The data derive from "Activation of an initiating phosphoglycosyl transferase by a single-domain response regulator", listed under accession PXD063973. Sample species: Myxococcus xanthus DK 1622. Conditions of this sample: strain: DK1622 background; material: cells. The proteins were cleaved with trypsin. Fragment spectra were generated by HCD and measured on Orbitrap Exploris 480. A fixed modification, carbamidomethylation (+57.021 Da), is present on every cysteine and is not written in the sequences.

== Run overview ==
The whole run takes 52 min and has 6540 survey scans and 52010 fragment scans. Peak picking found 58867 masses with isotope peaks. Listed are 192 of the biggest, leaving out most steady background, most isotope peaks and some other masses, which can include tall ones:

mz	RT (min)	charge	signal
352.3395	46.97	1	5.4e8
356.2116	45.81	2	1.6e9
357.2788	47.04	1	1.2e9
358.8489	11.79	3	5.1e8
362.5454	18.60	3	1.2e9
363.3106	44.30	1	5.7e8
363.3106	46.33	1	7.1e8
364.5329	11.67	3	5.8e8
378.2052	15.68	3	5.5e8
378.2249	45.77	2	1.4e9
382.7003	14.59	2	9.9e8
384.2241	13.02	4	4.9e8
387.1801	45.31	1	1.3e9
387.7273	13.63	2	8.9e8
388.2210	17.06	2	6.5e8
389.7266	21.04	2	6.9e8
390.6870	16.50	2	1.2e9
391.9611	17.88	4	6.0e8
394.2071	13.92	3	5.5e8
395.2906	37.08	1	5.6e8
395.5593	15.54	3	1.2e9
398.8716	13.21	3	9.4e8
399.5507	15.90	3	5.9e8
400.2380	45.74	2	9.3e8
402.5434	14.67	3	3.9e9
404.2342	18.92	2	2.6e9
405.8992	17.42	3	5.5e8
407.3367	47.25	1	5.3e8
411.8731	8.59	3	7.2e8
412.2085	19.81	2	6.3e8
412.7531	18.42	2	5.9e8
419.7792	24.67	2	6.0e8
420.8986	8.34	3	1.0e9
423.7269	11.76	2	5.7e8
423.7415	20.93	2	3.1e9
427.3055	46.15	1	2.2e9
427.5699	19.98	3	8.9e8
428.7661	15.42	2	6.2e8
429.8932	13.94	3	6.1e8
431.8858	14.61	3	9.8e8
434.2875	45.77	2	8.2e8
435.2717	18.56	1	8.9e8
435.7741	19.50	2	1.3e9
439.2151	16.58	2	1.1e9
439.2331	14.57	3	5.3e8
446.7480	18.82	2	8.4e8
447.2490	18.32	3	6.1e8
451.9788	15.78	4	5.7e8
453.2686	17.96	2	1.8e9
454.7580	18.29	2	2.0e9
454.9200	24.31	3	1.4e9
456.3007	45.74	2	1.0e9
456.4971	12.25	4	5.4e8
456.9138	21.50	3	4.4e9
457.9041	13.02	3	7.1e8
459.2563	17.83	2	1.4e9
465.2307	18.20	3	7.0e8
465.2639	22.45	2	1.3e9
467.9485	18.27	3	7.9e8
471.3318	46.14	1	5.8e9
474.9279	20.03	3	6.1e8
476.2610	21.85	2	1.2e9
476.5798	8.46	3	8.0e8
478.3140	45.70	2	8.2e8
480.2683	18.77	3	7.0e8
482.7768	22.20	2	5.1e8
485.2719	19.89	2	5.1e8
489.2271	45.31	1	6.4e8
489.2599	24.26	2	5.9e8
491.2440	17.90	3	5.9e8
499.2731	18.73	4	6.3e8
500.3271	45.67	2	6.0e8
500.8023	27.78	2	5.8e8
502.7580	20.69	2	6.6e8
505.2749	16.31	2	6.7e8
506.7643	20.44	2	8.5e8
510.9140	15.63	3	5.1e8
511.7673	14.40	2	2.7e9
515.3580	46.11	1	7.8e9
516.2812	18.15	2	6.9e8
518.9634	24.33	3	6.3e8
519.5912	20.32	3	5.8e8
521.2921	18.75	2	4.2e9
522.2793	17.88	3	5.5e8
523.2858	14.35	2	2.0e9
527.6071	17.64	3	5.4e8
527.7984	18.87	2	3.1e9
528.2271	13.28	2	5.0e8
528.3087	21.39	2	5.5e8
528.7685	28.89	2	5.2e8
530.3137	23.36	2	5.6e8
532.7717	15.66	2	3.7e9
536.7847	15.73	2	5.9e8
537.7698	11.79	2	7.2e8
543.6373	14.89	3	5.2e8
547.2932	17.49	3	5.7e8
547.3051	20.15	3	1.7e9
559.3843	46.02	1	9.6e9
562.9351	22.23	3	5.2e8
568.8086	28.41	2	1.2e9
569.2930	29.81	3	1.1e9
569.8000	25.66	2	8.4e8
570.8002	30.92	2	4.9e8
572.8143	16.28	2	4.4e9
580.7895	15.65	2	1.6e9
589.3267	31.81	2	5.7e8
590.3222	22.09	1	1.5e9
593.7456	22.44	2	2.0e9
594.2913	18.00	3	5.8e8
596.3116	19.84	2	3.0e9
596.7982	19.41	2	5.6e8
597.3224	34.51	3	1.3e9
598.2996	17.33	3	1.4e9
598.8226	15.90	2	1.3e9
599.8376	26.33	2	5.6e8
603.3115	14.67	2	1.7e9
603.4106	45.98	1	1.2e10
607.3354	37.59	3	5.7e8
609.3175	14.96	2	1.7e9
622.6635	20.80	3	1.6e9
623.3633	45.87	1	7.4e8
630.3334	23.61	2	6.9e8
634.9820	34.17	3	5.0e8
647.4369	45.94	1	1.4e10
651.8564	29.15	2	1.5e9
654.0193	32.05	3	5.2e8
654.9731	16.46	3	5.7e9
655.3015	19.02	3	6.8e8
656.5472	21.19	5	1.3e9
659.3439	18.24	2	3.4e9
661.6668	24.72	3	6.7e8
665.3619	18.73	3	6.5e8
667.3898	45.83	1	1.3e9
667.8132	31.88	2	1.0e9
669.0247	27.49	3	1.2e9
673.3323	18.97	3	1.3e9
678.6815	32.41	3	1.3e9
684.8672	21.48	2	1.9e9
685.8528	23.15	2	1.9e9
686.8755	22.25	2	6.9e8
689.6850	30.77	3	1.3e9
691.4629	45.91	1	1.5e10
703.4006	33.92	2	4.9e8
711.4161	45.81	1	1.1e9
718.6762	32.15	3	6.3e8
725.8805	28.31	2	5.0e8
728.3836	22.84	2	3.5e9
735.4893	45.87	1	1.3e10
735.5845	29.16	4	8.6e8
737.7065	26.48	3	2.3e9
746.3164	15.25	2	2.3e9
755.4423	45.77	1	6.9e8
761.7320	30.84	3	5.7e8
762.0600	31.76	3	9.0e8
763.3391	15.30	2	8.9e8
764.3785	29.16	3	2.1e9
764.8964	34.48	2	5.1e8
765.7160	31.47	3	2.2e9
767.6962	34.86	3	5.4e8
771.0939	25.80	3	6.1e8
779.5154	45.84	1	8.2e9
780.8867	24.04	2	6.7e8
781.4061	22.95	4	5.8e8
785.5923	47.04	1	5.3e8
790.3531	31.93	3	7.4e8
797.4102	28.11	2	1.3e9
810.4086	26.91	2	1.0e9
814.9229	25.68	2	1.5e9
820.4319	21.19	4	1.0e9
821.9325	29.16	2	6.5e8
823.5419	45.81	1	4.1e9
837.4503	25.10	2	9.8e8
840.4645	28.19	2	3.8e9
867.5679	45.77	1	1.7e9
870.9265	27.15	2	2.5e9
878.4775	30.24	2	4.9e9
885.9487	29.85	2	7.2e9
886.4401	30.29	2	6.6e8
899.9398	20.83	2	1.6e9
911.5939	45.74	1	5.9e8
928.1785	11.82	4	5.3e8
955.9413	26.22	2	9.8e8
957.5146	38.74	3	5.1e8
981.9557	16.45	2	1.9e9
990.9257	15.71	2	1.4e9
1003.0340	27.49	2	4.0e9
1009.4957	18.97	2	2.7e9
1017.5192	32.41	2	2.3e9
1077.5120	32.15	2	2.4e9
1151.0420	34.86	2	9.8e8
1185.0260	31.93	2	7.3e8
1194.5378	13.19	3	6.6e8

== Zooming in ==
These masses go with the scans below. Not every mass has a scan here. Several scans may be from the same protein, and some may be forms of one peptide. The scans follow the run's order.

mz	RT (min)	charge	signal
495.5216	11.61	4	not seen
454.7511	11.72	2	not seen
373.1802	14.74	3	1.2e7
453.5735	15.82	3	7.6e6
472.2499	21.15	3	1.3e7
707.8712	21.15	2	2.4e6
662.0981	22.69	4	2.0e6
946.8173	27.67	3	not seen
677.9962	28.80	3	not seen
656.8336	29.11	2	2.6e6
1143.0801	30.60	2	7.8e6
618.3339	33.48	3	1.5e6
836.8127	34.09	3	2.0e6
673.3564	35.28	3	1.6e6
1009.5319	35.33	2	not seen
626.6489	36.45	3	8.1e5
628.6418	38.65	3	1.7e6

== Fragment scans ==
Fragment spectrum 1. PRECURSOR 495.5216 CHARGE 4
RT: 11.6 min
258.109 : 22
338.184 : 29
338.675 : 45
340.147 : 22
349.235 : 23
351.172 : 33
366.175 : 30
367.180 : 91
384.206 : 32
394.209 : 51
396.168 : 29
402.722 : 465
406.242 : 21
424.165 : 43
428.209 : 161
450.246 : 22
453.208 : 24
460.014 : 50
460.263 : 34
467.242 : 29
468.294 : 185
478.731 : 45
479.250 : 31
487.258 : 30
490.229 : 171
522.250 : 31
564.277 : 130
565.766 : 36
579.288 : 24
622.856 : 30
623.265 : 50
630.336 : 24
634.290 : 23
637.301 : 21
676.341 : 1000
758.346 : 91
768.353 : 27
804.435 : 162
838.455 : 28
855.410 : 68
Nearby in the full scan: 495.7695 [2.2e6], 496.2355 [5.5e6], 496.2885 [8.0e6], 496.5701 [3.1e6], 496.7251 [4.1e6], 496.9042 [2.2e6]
Fragment annotation: -
Top hit: none found

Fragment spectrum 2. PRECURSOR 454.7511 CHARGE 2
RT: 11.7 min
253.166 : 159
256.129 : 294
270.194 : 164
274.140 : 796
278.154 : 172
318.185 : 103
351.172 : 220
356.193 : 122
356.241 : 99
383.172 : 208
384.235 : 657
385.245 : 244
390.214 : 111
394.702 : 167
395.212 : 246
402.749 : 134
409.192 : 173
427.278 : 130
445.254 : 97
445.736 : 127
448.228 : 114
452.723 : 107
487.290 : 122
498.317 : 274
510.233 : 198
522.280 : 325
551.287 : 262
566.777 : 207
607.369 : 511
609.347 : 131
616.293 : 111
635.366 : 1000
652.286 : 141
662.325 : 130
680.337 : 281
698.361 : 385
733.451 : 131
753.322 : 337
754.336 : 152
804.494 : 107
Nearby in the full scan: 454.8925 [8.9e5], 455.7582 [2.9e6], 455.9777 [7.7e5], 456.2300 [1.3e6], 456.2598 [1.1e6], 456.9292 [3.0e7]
Fragment annotation: -
Top hit: no confident match

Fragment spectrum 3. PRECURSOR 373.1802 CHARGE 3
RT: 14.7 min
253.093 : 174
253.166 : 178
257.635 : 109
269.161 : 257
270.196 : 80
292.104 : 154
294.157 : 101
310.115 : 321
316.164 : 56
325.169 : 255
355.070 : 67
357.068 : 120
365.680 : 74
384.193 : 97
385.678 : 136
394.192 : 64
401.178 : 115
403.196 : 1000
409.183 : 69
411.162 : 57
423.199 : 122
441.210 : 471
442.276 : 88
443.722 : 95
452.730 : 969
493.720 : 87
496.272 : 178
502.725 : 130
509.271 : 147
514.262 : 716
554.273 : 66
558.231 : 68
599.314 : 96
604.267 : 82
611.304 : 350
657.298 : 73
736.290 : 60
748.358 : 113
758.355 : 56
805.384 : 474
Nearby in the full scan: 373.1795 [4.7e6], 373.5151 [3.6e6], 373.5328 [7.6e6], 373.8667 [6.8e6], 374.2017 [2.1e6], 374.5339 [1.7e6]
Fragment annotation: y2 +HL = 269.161; y4 +GD = 441.210; y5 +Y = 604.267; y8^2 +RED = 502.725; b2 +LR = 270.196; b4 +ED = 514.262; b4^2 = 257.635; b8^2 = 493.720; y4-18 = 423.199; b2-17 = 253.166; internal GDH = 310.115; internal RED = 401.178
Top hit: LREDYGDHL, 99%

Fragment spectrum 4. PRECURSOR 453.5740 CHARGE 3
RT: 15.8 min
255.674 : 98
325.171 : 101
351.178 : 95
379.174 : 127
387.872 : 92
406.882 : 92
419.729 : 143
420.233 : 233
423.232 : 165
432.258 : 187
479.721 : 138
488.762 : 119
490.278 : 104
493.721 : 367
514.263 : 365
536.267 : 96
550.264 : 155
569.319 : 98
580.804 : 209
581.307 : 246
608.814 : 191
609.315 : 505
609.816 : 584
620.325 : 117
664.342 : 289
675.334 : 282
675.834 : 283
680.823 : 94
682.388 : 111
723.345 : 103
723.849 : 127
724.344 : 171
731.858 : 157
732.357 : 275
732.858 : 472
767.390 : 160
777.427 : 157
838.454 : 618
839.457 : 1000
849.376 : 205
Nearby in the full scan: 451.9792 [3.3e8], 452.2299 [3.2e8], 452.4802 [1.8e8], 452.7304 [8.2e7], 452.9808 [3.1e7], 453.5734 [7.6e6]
Against scan 3, the neutral mass is about 241.18 Da heavier. The peaks in common include that scan's b4 and b8^2. Moved by the same mass: that scan's y4 to 682.388 (y6 here).
Fragment annotation: y4^2 = 255.674; y6 +GD = 682.388; y7^2 +Y = 423.232; b4 = 514.263; b7 +YGD = 849.376; b8^2 +H = 493.721; b9^2 +L = 550.264
Top hit: LREDYGDHLLK, 99%

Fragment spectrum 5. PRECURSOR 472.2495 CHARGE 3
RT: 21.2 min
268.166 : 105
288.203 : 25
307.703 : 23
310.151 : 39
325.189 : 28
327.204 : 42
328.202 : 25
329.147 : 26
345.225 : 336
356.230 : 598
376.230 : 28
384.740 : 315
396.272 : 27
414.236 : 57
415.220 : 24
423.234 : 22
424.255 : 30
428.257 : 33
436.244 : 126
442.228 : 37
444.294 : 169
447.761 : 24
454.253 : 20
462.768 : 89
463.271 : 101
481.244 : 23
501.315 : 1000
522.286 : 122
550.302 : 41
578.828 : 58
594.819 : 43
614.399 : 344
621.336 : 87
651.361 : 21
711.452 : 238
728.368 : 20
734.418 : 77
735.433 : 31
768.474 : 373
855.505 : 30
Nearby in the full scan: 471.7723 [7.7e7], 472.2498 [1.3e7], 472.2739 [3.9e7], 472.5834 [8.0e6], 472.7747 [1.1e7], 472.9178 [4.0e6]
Fragment annotation: y5 = 550.302; y6 +A = 621.336; y7 +L = 734.418; y8^2 +H = 436.244; y10^2 +TA = 522.286; y11^2 +L = 578.828
Top hit: EELTAHLAGQFAK, 90%

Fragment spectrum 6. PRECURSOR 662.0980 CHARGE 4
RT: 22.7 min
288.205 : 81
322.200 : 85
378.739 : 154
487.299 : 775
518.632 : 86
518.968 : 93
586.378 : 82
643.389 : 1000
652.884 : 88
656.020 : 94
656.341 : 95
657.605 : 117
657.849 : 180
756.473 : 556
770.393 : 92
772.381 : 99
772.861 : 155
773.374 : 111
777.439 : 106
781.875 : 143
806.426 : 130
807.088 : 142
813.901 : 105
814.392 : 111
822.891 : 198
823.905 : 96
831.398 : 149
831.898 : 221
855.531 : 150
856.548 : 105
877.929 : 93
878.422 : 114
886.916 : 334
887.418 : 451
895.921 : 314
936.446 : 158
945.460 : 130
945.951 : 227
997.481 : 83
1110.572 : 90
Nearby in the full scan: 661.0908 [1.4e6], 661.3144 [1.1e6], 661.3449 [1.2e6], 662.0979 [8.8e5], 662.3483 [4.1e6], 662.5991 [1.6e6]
Fragment annotation: y4 = 487.299; y5 +V = 586.378; y6 +G = 643.389; y6^2 = 322.200; y7 +I = 756.473; y7^2 = 378.739; y8 +V = 855.531; y15^2 = 777.439; y15^3 = 518.632; y22^3 = 806.426; b15^2 = 831.898; b16^2 +Q = 895.921; b17^2 +V = 945.460; b15-18^2 = 822.891; b16-18^2 = 886.916; b16-17^2 = 887.418; b17-18^2 = 936.446; prec-18^4 = 657.605; prec-17^4 = 657.849; y15^3+i = 518.968
Top hit: EVEEFLHAHPGVSETQVIGVPSKR, 90%

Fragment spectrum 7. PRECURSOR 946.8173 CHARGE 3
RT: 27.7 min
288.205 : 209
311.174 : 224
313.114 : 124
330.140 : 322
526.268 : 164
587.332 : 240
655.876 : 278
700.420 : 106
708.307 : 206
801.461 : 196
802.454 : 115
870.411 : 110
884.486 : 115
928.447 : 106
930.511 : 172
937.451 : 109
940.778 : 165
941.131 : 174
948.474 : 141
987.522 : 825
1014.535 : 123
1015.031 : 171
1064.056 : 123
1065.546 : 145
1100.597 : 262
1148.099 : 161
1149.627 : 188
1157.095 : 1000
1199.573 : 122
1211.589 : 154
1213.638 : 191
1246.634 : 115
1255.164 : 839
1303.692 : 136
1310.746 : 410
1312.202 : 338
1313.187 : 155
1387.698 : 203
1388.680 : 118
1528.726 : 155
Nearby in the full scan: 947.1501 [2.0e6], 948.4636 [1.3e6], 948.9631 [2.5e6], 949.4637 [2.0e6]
Fragment annotation: y2 +LR = 288.205; y5 +GQN = 587.332; y6 +I = 700.420; y7 +T = 801.461; y8 +E = 930.511; y9 +G = 987.522; y10 +L = 1100.597; y12 +PL = 1310.746; y12^2 = 655.876; y22^2 = 1157.095; y24^2 +PV = 1255.164; y25^2 +N = 1312.202; b3 +SQN = 330.140; b5 +PV = 526.268; b15 = 1528.726; y22-18^2 = 1148.099; y24-17^2 = 1246.634; y25-17^2 = 1303.692; b3-17 = 313.114; prec-17^3 = 941.131; internal NPV = 311.174
Top hit: SQNPVPSYAHGTSTTPLLGETIGQNLR, 90%

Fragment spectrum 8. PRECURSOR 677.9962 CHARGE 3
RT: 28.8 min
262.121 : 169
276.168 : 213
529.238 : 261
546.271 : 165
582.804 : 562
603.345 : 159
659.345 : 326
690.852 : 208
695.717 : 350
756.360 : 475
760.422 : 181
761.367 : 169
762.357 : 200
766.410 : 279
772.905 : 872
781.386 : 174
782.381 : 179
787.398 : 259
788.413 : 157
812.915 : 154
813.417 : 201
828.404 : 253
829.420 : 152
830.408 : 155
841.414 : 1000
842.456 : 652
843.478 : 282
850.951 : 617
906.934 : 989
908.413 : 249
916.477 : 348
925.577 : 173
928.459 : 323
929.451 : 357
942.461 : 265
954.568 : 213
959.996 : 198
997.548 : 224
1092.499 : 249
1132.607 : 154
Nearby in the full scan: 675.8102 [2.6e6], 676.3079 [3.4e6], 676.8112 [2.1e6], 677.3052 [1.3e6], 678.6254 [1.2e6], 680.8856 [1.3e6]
Fragment annotation: y2 +TR = 276.168; y9^2 = 582.804; y11^2 +TD = 690.852; y12^2 +M = 756.360; y13^2 +L = 812.915; y14^2 +G = 841.414; y15^2 +M = 906.934; y16^2 +A = 942.461; y13^2+i = 813.417
Top hit: FAMGLMTDIREPTYETR picked at isotope +1, 99%

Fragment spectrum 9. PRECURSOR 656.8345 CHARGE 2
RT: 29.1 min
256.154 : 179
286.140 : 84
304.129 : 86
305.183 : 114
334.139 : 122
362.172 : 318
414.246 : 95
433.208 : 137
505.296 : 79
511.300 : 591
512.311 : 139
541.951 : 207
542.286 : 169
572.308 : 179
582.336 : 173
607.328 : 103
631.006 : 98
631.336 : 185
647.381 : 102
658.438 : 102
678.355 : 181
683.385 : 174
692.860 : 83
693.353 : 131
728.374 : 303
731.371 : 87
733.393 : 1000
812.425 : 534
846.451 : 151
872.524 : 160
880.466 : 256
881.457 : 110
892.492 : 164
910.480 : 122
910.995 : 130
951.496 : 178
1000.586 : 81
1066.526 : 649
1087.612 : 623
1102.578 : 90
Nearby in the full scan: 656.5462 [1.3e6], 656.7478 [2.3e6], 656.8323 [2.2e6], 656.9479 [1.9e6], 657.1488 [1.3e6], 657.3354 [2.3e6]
Fragment annotation: y3 +TGK = 305.183; y5 +TV = 505.296; y7 +PM = 733.393; y8 +F = 880.466; y9 +A = 951.496; y10 +D = 1066.526; b3 +FVD = 362.172; b4 +A = 433.208; internal VDA = 286.140; internal DAF = 334.139
Top hit: FVDAFPMTVTGK, 99%
Likely co-fragmented peptide: RGQGPETTIVHHAAPAPVAASVGVEYTAPAAPR [z=5] - y4 = 414.246; y5 = 511.300; y6 = 582.336; y7 = 683.385; y8 = 846.451

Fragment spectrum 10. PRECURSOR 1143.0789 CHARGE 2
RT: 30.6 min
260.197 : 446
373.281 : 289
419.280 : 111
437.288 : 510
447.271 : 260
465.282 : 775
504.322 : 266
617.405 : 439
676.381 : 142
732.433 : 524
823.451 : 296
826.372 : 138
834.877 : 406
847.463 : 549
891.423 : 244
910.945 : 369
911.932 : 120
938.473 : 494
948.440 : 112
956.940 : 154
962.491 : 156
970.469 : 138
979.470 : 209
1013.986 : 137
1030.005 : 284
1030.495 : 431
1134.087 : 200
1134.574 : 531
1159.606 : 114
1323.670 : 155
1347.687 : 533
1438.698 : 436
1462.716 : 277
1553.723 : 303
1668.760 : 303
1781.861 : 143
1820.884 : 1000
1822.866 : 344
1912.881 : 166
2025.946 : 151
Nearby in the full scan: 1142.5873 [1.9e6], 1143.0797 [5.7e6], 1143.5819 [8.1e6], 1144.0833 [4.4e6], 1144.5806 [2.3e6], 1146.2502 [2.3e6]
Fragment annotation: y8 = 962.491; y18-17^2 = 1013.986; prec-18^2 = 1134.087; prec-17^2 = 1134.574
Top hit: QLEQLQGERGALDAELKACR, 60%

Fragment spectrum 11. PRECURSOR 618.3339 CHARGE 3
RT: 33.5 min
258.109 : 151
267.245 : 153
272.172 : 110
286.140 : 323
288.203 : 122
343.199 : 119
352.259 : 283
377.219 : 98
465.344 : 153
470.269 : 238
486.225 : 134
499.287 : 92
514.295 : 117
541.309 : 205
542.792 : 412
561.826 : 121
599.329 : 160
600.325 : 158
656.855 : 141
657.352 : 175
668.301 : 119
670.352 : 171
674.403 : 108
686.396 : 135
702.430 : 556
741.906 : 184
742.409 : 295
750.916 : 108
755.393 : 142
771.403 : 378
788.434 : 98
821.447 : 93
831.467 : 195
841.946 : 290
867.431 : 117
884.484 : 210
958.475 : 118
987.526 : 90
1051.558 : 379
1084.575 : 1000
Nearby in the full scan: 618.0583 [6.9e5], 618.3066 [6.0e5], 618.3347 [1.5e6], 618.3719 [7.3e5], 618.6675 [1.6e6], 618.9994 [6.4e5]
Fragment annotation: y6 = 686.396; y9 +DSV = 987.526; y10 +P = 1084.575; y10^2 = 542.792; y11^2 +L = 599.329; y12^2 +D = 656.855; y14^2 +GL = 741.906; y16^2 +AE = 841.946; b6 = 541.309; internal AEG = 258.109; internal GLD = 286.140; y12^2+i = 657.352; y14^2+i = 742.409
Top hit: AVAEGLDLPDSVAHFIAK, 90%

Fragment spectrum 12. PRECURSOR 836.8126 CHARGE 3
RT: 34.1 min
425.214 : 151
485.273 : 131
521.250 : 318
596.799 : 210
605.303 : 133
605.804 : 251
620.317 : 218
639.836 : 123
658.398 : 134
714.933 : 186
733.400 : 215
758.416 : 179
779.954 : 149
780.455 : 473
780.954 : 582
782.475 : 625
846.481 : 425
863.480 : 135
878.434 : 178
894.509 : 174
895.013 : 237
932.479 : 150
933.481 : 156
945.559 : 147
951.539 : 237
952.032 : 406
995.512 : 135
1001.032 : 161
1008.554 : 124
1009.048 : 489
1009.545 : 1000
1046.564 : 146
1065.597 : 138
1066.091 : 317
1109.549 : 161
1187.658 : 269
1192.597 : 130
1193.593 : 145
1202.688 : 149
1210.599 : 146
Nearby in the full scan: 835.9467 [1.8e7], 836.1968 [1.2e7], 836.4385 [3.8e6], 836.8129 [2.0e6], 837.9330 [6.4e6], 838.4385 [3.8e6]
Fragment annotation: -
Top hit: not identified

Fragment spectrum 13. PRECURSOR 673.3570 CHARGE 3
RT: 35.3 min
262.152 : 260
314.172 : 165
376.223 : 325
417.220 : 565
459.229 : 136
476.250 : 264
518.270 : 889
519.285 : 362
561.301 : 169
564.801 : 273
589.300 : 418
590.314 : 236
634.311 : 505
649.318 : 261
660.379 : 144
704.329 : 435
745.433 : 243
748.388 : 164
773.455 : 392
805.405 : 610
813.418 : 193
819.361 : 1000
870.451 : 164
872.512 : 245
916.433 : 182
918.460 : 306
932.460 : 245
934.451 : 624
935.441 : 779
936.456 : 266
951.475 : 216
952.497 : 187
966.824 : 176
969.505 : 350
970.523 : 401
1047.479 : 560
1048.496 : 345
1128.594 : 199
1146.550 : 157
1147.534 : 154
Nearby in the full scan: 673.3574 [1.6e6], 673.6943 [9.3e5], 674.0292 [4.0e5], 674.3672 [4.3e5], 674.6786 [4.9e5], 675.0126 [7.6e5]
Fragment annotation: y4 = 417.220; y5 +T = 518.270; y6 +A = 589.300; y7 +D = 704.329; y8 +D = 819.361; y9 +I = 932.460; y10 +D = 1047.479; y11 +V = 1146.550; b3 +LVY = 376.223; b7 = 773.455; b8 +V = 872.512; y16-17^2 = 813.418; internal VVD = 314.172
Top hit: LVYLQGVVVDIDDATGQGR, 99%

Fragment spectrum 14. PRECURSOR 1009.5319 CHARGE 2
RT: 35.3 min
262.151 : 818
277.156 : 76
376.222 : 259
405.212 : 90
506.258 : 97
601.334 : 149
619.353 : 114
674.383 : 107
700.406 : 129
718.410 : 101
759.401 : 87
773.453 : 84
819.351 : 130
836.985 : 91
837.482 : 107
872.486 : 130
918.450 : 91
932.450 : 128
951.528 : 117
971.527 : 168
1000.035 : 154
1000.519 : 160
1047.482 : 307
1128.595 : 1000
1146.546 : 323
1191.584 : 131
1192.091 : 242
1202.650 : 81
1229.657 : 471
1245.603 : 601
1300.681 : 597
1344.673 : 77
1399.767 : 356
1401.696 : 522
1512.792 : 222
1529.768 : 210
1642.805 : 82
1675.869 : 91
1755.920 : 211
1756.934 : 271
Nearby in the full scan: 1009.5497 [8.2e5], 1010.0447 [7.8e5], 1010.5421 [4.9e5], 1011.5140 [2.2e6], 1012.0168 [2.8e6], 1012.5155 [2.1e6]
Same neutral mass as scan 13, in a different charge state and at about the same time. Shared peaks include that scan's b3, b7, y8, y9, y10 and y11.
Fragment annotation: y8 = 819.351; y9 +I = 932.450; y10 +D = 1047.482; y11 +V = 1146.546; y12 +V = 1245.603; y13 +V = 1344.673; y14 +G = 1401.696; y15 +Q = 1529.768; b3 +LVY = 376.222; b6 +LQG = 674.383; b7 +V = 773.453; prec-18^2 = 1000.519; internal YLQ = 405.212
Top hit: LVYLQGVVVDIDDATGQGR, 99%

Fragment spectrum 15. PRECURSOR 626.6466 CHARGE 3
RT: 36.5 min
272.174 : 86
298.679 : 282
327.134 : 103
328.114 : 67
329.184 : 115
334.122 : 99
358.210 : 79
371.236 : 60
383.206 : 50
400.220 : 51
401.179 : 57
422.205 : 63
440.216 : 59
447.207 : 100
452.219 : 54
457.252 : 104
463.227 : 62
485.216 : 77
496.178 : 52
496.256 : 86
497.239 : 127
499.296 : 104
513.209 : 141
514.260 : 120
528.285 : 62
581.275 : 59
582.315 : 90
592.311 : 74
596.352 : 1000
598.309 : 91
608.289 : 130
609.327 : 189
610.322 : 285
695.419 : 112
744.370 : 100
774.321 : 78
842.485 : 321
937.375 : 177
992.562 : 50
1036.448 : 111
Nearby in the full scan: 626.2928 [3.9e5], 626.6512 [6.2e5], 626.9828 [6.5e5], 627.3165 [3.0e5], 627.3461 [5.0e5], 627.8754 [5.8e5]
Fragment annotation: y2 +PR = 272.174; y3 +V = 371.236; y4 +Q = 499.296; y5 +P = 596.352; y5^2 = 298.679; y6 +V = 695.419; y7 +F = 842.485; y10^2 +DYV = 610.322; b2 +M(ox)W = 334.122; b3 +L = 447.207; b6 +PDD = 774.321; b7 +Y = 937.375; b8 +V = 1036.448; b3-64 = 383.206; internal PDD = 328.114
Top hit: M(ox)WLPDDYVFVPQVPR, 99%

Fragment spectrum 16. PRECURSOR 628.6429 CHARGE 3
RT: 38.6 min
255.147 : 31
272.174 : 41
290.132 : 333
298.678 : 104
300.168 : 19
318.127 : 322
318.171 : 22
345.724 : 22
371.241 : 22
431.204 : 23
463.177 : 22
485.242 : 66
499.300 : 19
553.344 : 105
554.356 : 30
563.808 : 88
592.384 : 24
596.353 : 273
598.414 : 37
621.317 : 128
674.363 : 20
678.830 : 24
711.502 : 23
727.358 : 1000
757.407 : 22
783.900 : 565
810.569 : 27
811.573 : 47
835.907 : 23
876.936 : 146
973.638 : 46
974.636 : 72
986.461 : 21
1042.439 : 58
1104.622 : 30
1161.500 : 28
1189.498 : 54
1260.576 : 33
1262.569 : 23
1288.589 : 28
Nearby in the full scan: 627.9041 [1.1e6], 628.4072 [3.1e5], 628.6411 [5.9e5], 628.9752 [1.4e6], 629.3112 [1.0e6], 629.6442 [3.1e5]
Compared with scan 15, the neutral mass is about 5.99 Da heavier. Recurring here: that scan's y2, y3, y4, y5 and y5^2. Moved by the same mass: scan 15's b8 to 1042.439.
Fragment annotation: y2 +PR = 272.174; y3 +V = 371.241; y4 +Q = 499.300; y5 +P = 596.353; y5^2 = 298.678; y9 = 1104.622; y10^2 +D(na) = 621.317; y11^2 +D = 678.830; y12^2 +P = 727.358; y12^3 = 485.242; y13^2 +L = 783.900; y14^2 +W = 876.936; b2 +MW = 318.127; b3 +L = 431.204; b8 = 1042.439; b9 +F = 1189.498; b10 +V = 1288.589; y2-17 = 255.147; a2 = 290.132; a9 = 1161.500; a10 = 1260.576; internal WL = 300.168; internal LPDD(na) = 463.177
Top hit: MWLPDDYVFVPQVPR and a sodium ion in place of a proton (+21.982 Da), position not fixed by the fragments, 90%

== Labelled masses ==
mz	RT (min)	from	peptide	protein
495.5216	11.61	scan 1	unknown	-
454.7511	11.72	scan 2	unknown	-
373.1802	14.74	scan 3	LREDYGDHL	alkK
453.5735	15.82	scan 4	LREDYGDHLLK	alkK
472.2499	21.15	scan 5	EELTAHLAGQFAK	alkK
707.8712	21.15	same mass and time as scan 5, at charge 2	EELTAHLAGQFAK	alkK
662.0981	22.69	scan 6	EVEEFLHAHPGVSETQVIGVPSKR	AMP-binding enzyme (Q1DBZ8)
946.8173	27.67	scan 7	SQNPVPSYAHGTSTTPLLGETIGQNLR	AMP-binding enzyme (Q1DBZ8)
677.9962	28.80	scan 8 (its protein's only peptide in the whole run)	FAMGLMTDIREPTYETR picked at isotope +1	dnaA (rests on one peptide)
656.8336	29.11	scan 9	FVDAFPMTVTGK	AMP-binding enzyme (Q1DBZ8)
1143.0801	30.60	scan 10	QLEQLQGERGALDAELKACR (uncertain)	-
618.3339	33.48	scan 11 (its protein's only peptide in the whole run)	AVAEGLDLPDSVAHFIAK	dnaA (rests on one peptide)
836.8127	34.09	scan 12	unknown	-
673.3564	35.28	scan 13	LVYLQGVVVDIDDATGQGR	Metallophosphoesterase (Q1D837)
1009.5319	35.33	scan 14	LVYLQGVVVDIDDATGQGR	Metallophosphoesterase (Q1D837)
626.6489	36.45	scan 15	M(ox)WLPDDYVFVPQVPR	alkK
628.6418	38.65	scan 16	MWLPDDYVFVPQVPR with a sodium ion in place of a proton (+21.982 Da); the site is not settled	alkK

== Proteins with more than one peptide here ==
- Scans 3, 4, 5, 15 and 16: 4 peptides of Medium-chain fatty acid--CoA ligase (alkK, Q1CYM5). These scans cover residues 491-518 and 529-539 of its 547 residues.
- Scans 6, 7 and 9: 3 peptides of AMP-binding enzyme (MXAN_1573, Q1DBZ8). These scans cover residues 5-31, 452-475 and 516-527 of its 552 residues.
- Scans 8 and 11: 2 peptides of Chromosomal replication initiator protein DnaA (dnaA, Q1DGD6). These scans cover residues 270-286 and 294-311 of its 450 residues.